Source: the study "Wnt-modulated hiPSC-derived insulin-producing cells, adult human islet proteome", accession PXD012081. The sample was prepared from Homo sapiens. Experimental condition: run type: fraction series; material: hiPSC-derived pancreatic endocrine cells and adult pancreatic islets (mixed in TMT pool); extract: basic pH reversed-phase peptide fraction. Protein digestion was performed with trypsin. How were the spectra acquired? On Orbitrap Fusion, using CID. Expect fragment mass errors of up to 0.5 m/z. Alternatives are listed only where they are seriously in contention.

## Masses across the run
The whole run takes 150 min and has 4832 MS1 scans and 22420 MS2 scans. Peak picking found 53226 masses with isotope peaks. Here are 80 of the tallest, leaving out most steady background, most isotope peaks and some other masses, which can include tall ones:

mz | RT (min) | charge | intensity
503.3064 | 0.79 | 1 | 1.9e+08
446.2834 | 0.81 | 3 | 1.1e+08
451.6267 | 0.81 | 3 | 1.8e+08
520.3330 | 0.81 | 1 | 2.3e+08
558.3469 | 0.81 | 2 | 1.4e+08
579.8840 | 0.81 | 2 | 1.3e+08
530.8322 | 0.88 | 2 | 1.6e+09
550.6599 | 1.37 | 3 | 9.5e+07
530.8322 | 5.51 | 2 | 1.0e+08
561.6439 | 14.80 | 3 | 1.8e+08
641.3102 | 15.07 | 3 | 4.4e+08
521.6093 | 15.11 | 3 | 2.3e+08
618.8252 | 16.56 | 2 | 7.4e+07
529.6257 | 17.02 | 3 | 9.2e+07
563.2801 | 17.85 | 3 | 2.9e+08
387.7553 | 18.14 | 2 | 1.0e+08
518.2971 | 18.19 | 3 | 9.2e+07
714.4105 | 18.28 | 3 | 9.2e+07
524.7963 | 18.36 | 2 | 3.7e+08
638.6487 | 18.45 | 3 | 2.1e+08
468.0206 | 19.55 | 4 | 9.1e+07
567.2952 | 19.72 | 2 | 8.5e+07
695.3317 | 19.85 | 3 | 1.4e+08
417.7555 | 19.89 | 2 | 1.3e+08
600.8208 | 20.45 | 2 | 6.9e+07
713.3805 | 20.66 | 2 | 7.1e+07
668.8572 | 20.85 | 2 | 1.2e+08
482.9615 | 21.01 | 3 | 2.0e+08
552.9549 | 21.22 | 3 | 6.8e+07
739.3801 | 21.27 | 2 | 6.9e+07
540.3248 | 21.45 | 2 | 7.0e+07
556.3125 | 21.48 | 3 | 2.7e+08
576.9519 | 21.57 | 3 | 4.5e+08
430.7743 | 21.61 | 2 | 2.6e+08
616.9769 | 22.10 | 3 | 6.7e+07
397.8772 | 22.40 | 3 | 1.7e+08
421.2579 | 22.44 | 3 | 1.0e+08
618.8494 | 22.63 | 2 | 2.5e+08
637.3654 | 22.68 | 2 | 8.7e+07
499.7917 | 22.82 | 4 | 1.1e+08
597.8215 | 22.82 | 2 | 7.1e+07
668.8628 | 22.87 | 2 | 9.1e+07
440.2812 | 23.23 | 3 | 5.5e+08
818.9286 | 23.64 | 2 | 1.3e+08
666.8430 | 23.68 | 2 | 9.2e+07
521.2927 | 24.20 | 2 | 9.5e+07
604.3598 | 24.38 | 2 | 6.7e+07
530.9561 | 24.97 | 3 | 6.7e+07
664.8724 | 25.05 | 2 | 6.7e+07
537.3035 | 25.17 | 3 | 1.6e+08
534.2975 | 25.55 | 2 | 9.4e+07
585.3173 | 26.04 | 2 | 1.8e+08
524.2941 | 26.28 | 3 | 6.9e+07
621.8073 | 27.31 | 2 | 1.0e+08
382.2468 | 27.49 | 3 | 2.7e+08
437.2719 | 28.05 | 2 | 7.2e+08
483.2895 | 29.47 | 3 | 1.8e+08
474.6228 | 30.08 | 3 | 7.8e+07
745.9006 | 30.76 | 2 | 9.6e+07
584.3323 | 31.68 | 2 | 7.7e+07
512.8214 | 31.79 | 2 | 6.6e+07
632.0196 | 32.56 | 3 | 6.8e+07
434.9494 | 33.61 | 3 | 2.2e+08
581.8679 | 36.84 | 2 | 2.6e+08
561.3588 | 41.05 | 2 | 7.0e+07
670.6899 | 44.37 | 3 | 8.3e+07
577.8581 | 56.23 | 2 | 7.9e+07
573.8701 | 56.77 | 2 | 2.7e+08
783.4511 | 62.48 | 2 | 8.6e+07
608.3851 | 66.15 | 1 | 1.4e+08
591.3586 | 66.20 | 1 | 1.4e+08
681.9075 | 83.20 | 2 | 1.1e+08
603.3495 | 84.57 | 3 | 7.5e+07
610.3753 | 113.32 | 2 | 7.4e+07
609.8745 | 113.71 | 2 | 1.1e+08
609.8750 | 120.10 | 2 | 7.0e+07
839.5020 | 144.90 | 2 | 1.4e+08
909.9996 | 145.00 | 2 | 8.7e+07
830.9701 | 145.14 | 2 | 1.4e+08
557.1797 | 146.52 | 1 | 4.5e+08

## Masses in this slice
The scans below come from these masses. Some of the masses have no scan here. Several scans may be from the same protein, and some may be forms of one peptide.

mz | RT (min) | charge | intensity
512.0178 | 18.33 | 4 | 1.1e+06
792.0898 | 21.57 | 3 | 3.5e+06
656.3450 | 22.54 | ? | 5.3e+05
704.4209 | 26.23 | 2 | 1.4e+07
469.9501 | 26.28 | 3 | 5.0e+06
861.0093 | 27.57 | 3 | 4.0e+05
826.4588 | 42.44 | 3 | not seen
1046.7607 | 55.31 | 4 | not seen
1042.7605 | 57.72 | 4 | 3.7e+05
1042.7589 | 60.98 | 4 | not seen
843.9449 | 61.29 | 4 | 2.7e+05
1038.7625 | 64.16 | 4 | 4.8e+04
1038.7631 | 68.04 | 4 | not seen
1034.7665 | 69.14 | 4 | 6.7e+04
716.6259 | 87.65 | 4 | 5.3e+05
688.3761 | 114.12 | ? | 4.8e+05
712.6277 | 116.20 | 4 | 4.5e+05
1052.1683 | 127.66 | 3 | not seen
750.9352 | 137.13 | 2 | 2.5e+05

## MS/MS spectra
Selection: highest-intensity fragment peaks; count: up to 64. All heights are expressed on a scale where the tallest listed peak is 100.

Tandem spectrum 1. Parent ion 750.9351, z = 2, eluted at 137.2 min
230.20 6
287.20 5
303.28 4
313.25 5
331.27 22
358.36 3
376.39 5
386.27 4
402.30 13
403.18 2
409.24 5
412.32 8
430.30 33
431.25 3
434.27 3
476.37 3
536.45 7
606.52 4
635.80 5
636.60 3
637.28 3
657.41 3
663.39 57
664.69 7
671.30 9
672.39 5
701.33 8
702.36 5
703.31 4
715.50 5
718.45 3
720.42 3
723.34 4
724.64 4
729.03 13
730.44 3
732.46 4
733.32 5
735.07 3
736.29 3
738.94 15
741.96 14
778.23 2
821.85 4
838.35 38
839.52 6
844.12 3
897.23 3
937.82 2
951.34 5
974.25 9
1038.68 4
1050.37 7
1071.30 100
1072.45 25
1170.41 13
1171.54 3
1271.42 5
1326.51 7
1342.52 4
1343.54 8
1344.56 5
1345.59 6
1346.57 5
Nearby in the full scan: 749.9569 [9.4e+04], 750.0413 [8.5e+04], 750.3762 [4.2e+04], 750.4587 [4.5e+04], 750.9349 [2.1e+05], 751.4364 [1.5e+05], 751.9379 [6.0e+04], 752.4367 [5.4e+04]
Top candidate: (tmt)-TVPPVDIVFER
Confidence: very high
Alternatives: nothing close
Explained peaks: 663.39 -> y5 | 778.23 -> y6 +D | 974.25 -> y8 +PV | 1071.30 -> y9 +P | 1170.41 -> y10 +V | 331.27 -> b1 +(tmt)-T | 430.30 -> b2 +V | 723.34 -> b5 +PPV | 838.35 -> b6 +D | 951.34 -> b7 +I | 1050.37 -> b8 +V | 1326.51 -> b10 +FE | 402.30 -> a2 | 741.96 -> precursor-H2O^2 | 431.25 -> b2+i | 839.52 -> b6+i | 1072.45 -> y9+i | 1171.54 -> y10+i

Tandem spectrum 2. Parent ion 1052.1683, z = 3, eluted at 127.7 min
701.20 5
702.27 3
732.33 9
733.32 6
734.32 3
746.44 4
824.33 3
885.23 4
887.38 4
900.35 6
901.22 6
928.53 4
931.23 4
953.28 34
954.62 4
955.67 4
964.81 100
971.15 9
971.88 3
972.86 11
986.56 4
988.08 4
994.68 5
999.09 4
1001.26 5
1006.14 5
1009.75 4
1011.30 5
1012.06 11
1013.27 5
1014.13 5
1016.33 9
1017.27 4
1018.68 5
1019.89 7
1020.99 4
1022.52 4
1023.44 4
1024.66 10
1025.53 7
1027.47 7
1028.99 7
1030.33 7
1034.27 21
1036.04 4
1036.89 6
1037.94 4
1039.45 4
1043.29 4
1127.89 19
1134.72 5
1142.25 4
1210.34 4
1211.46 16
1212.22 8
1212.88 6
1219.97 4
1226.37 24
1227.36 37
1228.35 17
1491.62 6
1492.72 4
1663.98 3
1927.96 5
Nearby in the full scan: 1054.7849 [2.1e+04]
Top candidate: (tmt)-M(ox)GQAVPAPTGAPPGGQ(deam)PDYSAAWAEYYR
Confidence: very low
Alternatives: (tmt)-M(ox)GQ(deam)AVPAPTGAPPGGQPDYSAAWAEYYR, very low
Explained peaks for the leading candidate: 701.20 -> y5 | 887.38 -> y6 +W | 1491.62 -> y12 | 964.81 -> y17^2 | 1028.99 -> y19^2 +GA | 1127.89 -> y21^2 +PT | 732.33 -> b5 | 900.35 -> b7 +PA | 1226.37 -> b11 | 1227.36 -> b23^2 | 1492.72 -> y12+i

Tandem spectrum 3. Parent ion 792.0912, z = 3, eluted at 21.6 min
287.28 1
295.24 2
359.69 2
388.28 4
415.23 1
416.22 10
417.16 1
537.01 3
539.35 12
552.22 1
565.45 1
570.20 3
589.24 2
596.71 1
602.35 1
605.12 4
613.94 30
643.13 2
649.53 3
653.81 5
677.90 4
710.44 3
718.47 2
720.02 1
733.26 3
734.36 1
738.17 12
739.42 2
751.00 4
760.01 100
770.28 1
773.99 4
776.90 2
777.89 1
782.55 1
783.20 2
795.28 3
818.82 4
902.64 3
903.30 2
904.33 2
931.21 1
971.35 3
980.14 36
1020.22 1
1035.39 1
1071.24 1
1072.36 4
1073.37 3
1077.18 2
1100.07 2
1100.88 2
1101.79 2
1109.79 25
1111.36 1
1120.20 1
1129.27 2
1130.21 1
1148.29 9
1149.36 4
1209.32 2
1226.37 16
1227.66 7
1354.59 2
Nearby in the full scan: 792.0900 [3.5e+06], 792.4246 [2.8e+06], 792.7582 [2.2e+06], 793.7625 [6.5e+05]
Top candidate: (tmt)-GEPGPAGPQGAPGPAGEEGK(tmt)R
Confidence: very high
Alternatives: nothing close
Explained peaks: 295.24 -> y3^2 +GK(tmt)R | 1072.36 -> y8 | 1226.37 -> y10 +PG | 613.94 -> y10^2 | 649.53 -> y11^2 +A | 1354.59 -> y12 +G | 677.90 -> y12^2 | 818.82 -> y15^2 +GPQ | 902.64 -> y17^2 +PA | 980.14 -> y19^2 +PG | 653.81 -> y19^3 | 416.22 -> b2 +(tmt)-GE | 570.20 -> b4 +PG | 738.17 -> b6 +PA | 795.28 -> b7 +G | 1077.18 -> b10 +PQG | 539.35 -> b10^2 | 1148.29 -> b11 +A | 417.16 -> b2+i | 1073.37 -> y8+i | 1149.36 -> b11+i

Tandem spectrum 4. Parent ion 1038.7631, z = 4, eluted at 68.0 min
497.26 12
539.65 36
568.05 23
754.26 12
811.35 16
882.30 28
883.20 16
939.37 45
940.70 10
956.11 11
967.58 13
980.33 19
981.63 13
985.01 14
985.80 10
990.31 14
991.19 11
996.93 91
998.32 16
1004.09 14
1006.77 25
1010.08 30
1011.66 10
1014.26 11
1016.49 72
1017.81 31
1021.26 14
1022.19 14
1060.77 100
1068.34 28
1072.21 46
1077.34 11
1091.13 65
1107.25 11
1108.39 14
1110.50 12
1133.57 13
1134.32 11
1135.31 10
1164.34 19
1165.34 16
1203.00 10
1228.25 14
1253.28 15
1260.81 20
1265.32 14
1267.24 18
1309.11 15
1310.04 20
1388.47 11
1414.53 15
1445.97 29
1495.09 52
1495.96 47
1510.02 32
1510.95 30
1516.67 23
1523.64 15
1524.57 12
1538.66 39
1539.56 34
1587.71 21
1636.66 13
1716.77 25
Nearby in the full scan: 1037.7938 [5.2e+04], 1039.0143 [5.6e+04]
Top candidate: (tmt)-AGEPGLQGPAGP(ox)P(ox)GEK(tmt)GEP(ox)GDDGPSGAEGPPGPQGLAGQR
Confidence: very low
Alternatives: (tmt)-AGEPGLQGP(ox)AGPP(ox)GEK(tmt)GEP(ox)GDDGPSGAEGPPGPQGLAGQR, very low
Explained peaks for the leading candidate: 980.33 -> y10 | 1077.34 -> y11 +P | 568.05 -> y12^2 +G | 1110.50 -> y24^2 | 1495.09 -> y29^2 | 996.93 -> y29^3 | 1523.64 -> y30^2 +G | 1072.21 -> y32^3 +PA | 1091.13 -> y33^3 +G | 754.26 -> b6 | 882.30 -> b7 +Q | 939.37 -> b8 +G | 967.58 -> b16^2 | 1060.77 -> b18^2 +GE | 1203.00 -> b21^2 +P(ox)GD | 1260.81 -> b22^2 +D | 1510.02 -> b28^2 | 1538.66 -> b29^2 +G | 883.20 -> b7+i

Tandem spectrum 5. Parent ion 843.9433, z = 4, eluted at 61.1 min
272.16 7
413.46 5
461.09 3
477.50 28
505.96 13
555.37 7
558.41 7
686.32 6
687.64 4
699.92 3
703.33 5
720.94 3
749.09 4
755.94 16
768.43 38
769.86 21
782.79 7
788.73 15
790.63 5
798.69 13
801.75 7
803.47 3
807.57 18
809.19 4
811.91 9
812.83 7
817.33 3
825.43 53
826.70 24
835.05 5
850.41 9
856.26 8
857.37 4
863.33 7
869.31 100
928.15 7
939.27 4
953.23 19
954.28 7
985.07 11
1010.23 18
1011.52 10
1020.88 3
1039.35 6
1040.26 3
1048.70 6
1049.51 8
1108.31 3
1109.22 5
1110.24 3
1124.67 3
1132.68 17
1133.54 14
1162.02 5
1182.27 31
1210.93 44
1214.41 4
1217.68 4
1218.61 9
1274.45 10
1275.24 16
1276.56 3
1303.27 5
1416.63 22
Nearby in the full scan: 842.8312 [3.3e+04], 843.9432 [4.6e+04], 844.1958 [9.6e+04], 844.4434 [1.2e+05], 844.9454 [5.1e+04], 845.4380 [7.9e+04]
Top candidate: unassigned

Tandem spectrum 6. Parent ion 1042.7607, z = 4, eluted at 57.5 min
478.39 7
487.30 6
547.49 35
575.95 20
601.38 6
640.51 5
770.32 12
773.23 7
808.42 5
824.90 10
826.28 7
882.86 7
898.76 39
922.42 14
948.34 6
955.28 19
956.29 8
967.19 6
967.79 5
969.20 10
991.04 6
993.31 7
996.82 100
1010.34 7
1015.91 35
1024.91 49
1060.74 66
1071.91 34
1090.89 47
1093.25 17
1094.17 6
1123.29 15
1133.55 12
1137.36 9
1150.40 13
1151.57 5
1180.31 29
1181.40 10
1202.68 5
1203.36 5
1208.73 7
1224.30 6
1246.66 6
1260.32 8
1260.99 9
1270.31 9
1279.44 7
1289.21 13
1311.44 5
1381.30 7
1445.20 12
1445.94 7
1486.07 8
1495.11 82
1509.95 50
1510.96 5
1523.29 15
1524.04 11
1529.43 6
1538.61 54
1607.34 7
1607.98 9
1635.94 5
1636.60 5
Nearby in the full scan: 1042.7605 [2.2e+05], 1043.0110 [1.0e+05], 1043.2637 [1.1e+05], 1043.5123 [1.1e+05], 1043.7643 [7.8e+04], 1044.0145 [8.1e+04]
Top candidate: (tmt)-AGEP(ox)GLQGPAGPP(ox)GEK(tmt)GEP(ox)GDDGPSGAEGPP(ox)GPQGLAGQR
Confidence: moderate
Alternatives: nothing close
Explained peaks: 826.28 -> y8 | 1093.25 -> y11 +PP(ox)G | 547.49 -> y11^2 | 1150.40 -> y12 +G | 575.95 -> y12^2 | 1279.44 -> y13 +E | 824.90 -> y18^2 | 1024.91 -> y22^2 | 1445.94 -> y28^2 | 1495.11 -> y29^2 +P | 996.82 -> y29^3 | 1523.29 -> y30^2 +G | 1607.34 -> y32^2 +PA | 1071.91 -> y32^3 | 1635.94 -> y33^2 +G | 1090.89 -> y33^3 | 770.32 -> b6 | 955.28 -> b8 +QG | 1123.29 -> b10 +PA | 1180.31 -> b11 +G | 1060.74 -> b18^2 | 1260.99 -> b22^2 | 1289.21 -> b23^2 +G | 1445.20 -> b27^2 | 1509.95 -> b28^2 +E | 1538.61 -> b29^2 +G | 1015.91 -> y30^3 or y22-H2O^2 | 1133.55 -> y34^3 or y12-NH3 | 1486.07 -> y29-NH3^2 or y29-H2O^2 | 956.29 -> b8+i | 1094.17 -> y11+i | 1151.57 -> y12+i | 1181.40 -> b11+i

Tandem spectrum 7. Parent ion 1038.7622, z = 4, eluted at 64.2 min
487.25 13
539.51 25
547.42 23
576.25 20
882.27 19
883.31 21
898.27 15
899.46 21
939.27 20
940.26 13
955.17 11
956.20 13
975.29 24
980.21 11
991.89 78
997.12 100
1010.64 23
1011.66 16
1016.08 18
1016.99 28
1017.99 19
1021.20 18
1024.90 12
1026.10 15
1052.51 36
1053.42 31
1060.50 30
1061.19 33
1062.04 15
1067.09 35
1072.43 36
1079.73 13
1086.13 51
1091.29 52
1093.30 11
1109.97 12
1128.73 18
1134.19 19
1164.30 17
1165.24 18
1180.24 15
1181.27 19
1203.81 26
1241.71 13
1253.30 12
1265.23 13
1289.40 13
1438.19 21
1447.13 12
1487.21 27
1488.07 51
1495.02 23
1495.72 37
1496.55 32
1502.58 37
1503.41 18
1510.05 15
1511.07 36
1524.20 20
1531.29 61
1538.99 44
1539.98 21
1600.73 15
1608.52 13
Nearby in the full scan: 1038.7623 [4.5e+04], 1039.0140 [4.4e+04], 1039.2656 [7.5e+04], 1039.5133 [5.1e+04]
Top candidate: no confident match

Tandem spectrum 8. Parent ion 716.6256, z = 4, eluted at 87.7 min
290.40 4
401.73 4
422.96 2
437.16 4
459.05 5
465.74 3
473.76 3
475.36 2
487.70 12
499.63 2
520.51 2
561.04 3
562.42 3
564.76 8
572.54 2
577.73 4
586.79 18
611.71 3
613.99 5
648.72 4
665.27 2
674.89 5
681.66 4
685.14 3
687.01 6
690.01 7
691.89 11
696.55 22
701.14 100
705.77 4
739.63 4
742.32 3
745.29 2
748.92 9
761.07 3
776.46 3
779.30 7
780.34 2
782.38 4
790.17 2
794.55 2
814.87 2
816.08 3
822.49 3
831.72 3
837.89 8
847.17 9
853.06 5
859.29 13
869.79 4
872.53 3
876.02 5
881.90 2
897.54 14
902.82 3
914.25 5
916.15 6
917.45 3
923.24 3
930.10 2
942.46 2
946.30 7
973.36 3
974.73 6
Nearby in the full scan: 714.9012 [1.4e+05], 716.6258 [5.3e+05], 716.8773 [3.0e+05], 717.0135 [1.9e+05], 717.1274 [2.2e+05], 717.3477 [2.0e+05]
Top candidate: (tmt)-K(tmt)LTATPTPLGGM(ox)TGFHMQTEDR
Confidence: very high
Alternatives: nothing close
Explained peaks: 779.30 -> y6 | 847.17 -> y15^2 | 897.54 -> y16^2 +T | 487.70 -> b5^2 | 586.79 -> b7^2 +PT | 691.89 -> b9^2 +PL | 748.92 -> b11^2 +GG | 780.34 -> y6+i

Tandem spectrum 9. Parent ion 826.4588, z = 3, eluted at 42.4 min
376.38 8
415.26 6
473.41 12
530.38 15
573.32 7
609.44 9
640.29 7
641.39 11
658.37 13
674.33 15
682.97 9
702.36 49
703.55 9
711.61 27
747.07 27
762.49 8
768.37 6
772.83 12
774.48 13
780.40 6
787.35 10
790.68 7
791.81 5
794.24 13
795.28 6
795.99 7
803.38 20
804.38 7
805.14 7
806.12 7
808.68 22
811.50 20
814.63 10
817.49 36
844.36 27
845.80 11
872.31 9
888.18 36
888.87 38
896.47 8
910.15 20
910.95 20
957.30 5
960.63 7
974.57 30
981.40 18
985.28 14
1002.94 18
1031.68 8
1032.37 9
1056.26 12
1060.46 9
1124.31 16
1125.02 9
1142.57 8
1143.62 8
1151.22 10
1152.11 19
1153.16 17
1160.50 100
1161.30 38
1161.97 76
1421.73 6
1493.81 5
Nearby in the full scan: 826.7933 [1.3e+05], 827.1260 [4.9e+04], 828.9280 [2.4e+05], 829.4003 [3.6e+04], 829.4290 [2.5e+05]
Top candidate: unknown

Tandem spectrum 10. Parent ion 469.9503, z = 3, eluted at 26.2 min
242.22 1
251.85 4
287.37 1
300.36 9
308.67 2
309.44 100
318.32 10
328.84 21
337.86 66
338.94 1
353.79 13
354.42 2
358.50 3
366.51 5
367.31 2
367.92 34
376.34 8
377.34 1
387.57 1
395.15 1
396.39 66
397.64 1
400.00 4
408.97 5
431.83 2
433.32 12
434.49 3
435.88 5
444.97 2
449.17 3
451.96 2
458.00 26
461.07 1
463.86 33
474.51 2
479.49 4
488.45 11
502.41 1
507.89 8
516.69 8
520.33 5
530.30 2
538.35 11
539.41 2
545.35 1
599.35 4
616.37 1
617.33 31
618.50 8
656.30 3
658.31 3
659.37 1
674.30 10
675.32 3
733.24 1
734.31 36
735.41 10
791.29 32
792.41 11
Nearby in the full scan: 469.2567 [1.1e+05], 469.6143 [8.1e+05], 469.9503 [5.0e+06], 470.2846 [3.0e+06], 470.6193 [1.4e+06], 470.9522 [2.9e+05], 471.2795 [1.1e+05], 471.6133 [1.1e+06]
Top candidate: (tmt)-GPPGPVGPSGK(tmt)
Confidence: very high
Alternatives: nothing close
Explained peaks: 376.34 -> y1 +K(tmt) | 433.32 -> y2 +G | 617.33 -> y4 +PS | 674.30 -> y5 +G | 337.86 -> y5^2 | 538.35 -> b4 | 318.32 -> b5^2 +P | 734.31 -> b6 +V | 367.92 -> b6^2 | 791.29 -> b7 +G | 396.39 -> b7^2 | 444.97 -> b8^2 +P | 488.45 -> b9^2 +S | 599.35 -> y4-H2O | 328.84 -> y5-H2O^2 | 309.44 -> b5-H2O^2 or y4^2 | 463.86 -> precursor-H2O^3 | 377.34 -> y1+i | 434.49 -> y2+i | 539.41 -> b4+i | 618.50 -> y4+i | 675.32 -> y5+i | 735.41 -> b6+i | 792.41 -> b7+i

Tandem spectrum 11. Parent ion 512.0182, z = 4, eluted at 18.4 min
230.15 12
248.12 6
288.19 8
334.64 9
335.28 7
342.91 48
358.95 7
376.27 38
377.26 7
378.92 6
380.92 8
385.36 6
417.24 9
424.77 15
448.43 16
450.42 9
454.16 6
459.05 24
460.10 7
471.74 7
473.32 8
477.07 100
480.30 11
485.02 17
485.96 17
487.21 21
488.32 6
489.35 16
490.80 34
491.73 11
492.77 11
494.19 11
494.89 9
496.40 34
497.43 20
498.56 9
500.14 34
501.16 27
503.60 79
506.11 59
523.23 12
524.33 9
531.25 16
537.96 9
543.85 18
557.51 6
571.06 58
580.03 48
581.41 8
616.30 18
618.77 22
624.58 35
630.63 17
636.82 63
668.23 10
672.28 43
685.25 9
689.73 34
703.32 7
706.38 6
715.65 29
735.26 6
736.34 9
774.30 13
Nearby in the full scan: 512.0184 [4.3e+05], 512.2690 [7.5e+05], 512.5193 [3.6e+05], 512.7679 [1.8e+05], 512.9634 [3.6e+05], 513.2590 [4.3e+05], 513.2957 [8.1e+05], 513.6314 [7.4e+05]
Top candidate: (tmt)-EQESAMDK(tmt)HNLER
Confidence: very high
Alternatives: nothing close
Explained peaks: 417.24 -> y3 +LER | 531.25 -> y4 +N | 668.23 -> y5 +H | 342.91 -> y6^3 +K(tmt) | 571.06 -> y7^2 +D | 636.82 -> y8^2 +M | 424.77 -> y8^3 | 672.28 -> y9^2 +A | 715.65 -> y10^2 +S | 487.21 -> b2 +(tmt)-EQ | 616.30 -> b3 +E | 703.32 -> b4 +S | 774.30 -> b5 +A | 689.73 -> b8^2 +MDK(tmt) | 624.58 -> b12^3 | 706.38 -> y10-H2O^2 | 685.25 -> b4-H2O | 488.32 -> b2+i

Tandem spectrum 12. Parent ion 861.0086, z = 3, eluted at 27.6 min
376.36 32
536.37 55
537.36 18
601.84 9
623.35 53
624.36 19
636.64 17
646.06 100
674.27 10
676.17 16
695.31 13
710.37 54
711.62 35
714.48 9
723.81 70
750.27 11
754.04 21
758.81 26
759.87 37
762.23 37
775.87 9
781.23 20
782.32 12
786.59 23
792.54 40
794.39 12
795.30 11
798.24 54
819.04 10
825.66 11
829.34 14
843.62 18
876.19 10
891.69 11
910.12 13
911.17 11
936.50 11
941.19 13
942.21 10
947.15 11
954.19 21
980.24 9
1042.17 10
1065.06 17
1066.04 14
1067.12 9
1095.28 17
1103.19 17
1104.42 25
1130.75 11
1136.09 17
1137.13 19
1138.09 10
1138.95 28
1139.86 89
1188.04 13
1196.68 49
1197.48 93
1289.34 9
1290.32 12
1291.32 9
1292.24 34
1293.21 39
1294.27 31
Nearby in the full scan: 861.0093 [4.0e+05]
Top candidate: (ac)-M(ox)DPNC(cam)SC(cam)AAAGVSC(cam)TC(cam)ASSC(cam)K(tmt)
Confidence: very high
Alternatives: nothing close
Explained peaks: 376.36 -> y1 +K(tmt) | 536.37 -> y2 +C(cam) | 623.35 -> y3 +S | 710.37 -> y4 +S | 781.23 -> y5 +A | 601.84 -> y8^2 +C(cam)TC(cam) | 695.31 -> y10^2 +VS | 723.81 -> y11^2 +G | 758.81 -> y12^2 +A | 794.39 -> y13^2 +A | 910.12 -> y15^2 +C(cam)A | 1138.95 -> y19^2 | 1196.68 -> y20^2 +D | 676.17 -> b5 | 936.50 -> b17^2 | 980.24 -> b18^2 +S | 537.36 -> y2+i | 624.36 -> y3+i | 782.32 -> y5+i

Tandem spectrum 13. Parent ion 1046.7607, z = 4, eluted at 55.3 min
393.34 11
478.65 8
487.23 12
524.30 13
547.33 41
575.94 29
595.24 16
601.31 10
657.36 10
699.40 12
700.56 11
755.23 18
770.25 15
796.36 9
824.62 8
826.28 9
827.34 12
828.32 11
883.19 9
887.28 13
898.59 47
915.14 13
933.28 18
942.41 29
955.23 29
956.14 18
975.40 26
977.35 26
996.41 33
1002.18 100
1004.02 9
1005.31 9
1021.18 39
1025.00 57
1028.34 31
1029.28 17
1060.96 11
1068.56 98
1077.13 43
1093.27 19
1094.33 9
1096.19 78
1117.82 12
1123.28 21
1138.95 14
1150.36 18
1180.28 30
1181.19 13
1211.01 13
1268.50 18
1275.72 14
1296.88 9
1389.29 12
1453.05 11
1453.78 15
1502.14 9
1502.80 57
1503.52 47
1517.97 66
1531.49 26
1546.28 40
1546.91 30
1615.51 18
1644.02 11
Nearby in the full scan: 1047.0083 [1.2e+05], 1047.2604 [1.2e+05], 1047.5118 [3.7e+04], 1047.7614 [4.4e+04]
Top candidate: (tmt)-AGEP(ox)GLQGPAGP(ox)P(ox)GEK(tmt)GEP(ox)GDDGPSGAEGPP(ox)GPQGLAGQR
Confidence: moderate
Alternatives: nothing close
Explained peaks: 601.31 -> y6 | 826.28 -> y8 +PQ | 883.19 -> y9 +G | 996.41 -> y10 +P(ox) | 1093.27 -> y11 +P | 547.33 -> y11^2 | 1150.36 -> y12 +G | 796.36 -> y17^2 | 824.62 -> y18^2 +G | 1025.00 -> y22^2 | 1117.82 -> y24^2 +GE | 1502.80 -> y29^2 | 1002.18 -> y29^3 | 1531.49 -> y30^2 +G | 1021.18 -> y30^3 | 1615.51 -> y32^2 +PA | 1077.13 -> y32^3 | 1644.02 -> y33^2 +G | 1096.19 -> y33^3 | 1138.95 -> y34^3 +Q | 770.25 -> b6 | 955.23 -> b8 +QG | 1123.28 -> b10 +PA | 1180.28 -> b11 +G | 975.40 -> b16^2 | 1004.02 -> b17^2 +G | 1068.56 -> b18^2 +E | 1211.01 -> b21^2 +P(ox)GD | 1268.50 -> b22^2 +D | 1453.05 -> b27^2 | 1517.97 -> b28^2 +E | 1546.28 -> b29^2 +G | 1296.88 -> b23^2 or y25^2 | 956.14 -> b8+i | 1094.33 -> y11+i | 1181.19 -> b11+i

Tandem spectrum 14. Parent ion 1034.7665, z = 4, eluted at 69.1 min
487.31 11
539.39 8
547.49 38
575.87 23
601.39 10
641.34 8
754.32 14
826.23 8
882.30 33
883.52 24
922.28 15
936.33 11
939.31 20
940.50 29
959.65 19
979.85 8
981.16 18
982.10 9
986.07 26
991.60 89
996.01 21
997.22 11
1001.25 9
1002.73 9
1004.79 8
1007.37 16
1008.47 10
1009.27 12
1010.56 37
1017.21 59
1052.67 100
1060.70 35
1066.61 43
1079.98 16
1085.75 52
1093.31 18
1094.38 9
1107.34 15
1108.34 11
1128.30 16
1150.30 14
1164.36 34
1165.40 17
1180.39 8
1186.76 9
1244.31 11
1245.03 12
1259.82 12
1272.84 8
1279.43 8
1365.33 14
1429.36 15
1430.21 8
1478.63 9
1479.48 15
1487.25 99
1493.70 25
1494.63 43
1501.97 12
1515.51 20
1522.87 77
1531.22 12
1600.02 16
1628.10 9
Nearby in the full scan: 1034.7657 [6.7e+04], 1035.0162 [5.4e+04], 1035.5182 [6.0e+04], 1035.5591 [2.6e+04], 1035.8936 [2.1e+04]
Top candidate: (tmt)-AGEPGLQGPAGPP(ox)GEK(tmt)GEPGDDGPSGAEGPP(ox)GPQGLAGQR
Confidence: low
Alternatives: (tmt)-AGEPGLQGPAGP(ox)PGEK(tmt)GEPGDDGPSGAEGPP(ox)GPQGLAGQR, very low
Explained peaks for the leading candidate: 601.39 -> y6 | 826.23 -> y8 +PQ | 1093.31 -> y11 +PP(ox)G | 547.49 -> y11^2 | 1150.30 -> y12 +G | 575.87 -> y12^2 | 1279.43 -> y13 +E | 1494.63 -> y16 +SGA | 1017.21 -> y22^2 | 991.60 -> y29^3 | 1515.51 -> y30^2 +G | 1010.56 -> y30^3 | 1066.61 -> y32^3 +PA | 1628.10 -> y33^2 +G | 1085.75 -> y33^3 | 1128.30 -> y34^3 +Q | 641.34 -> b5 | 754.32 -> b6 +L | 882.30 -> b7 +Q | 939.31 -> b8 +G | 1107.34 -> b10 +PA | 1164.36 -> b11 +G | 1052.67 -> b18^2 | 1272.84 -> b23^2 | 1365.33 -> b25^2 +PS | 1493.70 -> b28^2 +GAE | 922.28 -> b8-NH3 | 1244.31 -> b22^2 or b12-NH3 | 1429.36 -> b27^2 or y28-H2O^2 | 1094.38 -> y11+i | 1108.34 -> b10+i | 1165.40 -> b11+i

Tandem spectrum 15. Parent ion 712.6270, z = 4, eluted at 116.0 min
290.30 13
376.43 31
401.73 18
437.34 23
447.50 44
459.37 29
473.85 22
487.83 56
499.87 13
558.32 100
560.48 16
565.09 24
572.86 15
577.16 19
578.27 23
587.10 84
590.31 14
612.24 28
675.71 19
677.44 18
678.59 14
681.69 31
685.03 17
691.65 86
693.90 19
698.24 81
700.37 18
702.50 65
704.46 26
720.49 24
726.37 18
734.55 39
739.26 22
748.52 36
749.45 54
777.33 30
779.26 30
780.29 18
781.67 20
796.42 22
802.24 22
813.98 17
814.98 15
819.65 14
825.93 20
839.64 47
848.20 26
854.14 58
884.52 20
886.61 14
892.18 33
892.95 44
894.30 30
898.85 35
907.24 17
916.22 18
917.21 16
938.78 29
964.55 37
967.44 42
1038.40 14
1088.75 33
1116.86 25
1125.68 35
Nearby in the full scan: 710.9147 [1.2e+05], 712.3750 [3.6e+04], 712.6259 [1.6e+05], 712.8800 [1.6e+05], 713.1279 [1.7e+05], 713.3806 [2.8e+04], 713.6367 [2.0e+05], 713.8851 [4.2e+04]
Relative to scan 8, this peptide measures about 15.99 Da lighter. Recurring here: scan 8's b9^2, b11^2 and y6.
Top candidate: (tmt)-K(tmt)LTATPTPLGGMTGFHMQTEDR
Confidence: high
Alternatives: nothing close
Explained peaks: 290.30 -> y2 +DR | 779.26 -> y6 | 916.22 -> y7 +H | 700.37 -> b2 +(tmt)-K(tmt)L | 691.65 -> b9^2 | 748.52 -> b11^2 +GG | 813.98 -> b12^2 +M | 892.95 -> b14^2 +TG | 892.18 -> b21^3 | 780.29 -> y6+i

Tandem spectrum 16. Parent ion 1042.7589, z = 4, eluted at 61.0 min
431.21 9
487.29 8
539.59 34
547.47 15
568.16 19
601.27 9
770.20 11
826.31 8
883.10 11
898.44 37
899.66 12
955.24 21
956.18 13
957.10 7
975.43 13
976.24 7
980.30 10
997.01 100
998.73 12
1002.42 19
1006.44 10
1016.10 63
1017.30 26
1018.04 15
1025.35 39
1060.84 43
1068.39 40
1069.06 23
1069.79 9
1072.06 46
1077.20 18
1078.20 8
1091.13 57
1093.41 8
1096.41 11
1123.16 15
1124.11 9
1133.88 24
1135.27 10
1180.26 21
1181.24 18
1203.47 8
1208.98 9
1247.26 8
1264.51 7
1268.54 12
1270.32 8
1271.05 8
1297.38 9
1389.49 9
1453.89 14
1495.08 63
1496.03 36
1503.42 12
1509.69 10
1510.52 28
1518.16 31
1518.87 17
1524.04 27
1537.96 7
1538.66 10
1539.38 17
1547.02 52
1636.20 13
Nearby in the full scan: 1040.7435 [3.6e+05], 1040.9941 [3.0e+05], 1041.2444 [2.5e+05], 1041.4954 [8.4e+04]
Top candidate: no reliable match

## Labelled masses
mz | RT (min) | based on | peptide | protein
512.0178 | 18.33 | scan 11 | (tmt)-EQESAMDK(tmt)HNLER | GTF3C1
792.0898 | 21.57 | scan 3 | (tmt)-GEPGPAGPQGAPGPAGEEGK(tmt)R | COL2A1
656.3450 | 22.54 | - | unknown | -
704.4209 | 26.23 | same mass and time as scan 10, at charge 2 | (tmt)-GPPGPVGPSGK(tmt) | COL2A1 (or a close relative)
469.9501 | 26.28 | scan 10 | (tmt)-GPPGPVGPSGK(tmt) | COL2A1 (or a close relative)
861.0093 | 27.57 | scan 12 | (ac)-M(ox)DPNC(cam)SC(cam)AAAGVSC(cam)TC(cam)ASSC(cam)K(tmt) | MT1G
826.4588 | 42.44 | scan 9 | unknown | -
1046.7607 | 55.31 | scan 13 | (tmt)-AGEP(ox)GLQGPAGP(ox)P(ox)GEK(tmt)GEP(ox)GDDGPSGAEGPP(ox)GPQGLAGQR (uncertain) | COL2A1, if the peptide is right
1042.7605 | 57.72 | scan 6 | (tmt)-AGEP(ox)GLQGPAGPP(ox)GEK(tmt)GEP(ox)GDDGPSGAEGPP(ox)GPQGLAGQR (uncertain) | COL2A1, if the peptide is right
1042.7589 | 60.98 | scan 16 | unknown | -
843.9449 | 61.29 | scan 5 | unknown | -
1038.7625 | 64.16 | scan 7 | unknown | -
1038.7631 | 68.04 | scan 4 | (tmt)-AGEPGLQGPAGP(ox)P(ox)GEK(tmt)GEP(ox)GDDGPSGAEGPPGPQGLAGQR (only a guess) | COL2A1, if the peptide is right
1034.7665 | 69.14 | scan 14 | (tmt)-AGEPGLQGPAGPP(ox)GEK(tmt)GEPGDDGPSGAEGPP(ox)GPQGLAGQR (uncertain) | COL2A1, if the peptide is right
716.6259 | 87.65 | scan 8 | (tmt)-K(tmt)LTATPTPLGGM(ox)TGFHMQTEDR | SF3B1
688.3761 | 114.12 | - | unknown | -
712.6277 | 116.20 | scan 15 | (tmt)-K(tmt)LTATPTPLGGMTGFHMQTEDR | SF3B1
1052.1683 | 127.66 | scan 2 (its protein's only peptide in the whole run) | (tmt)-M(ox)GQAVPAPTGAPPGGQ(deam)PDYSAAWAEYYR (only a guess) | FUBP1, if the peptide is right (rests on one peptide)
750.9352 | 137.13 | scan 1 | (tmt)-TVPPVDIVFER | GTF3C1

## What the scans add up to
- Scans 1 and 11: 2 peptides of General transcription factor 3C polypeptide 1 (GTF3C1, Q12789). These scans cover residues 356-366 and 1077-1089 of its 2109 residues.
- Scans 3 and 10: 2 peptides of Collagen alpha-1(II) chain (COL2A1, P02458). These scans cover residues 471-491 and 1164-1174 of its 1487 residues. 1 of the peptides could also come from a close relative. Scans 4, 6, 13 and 14 may belong here too.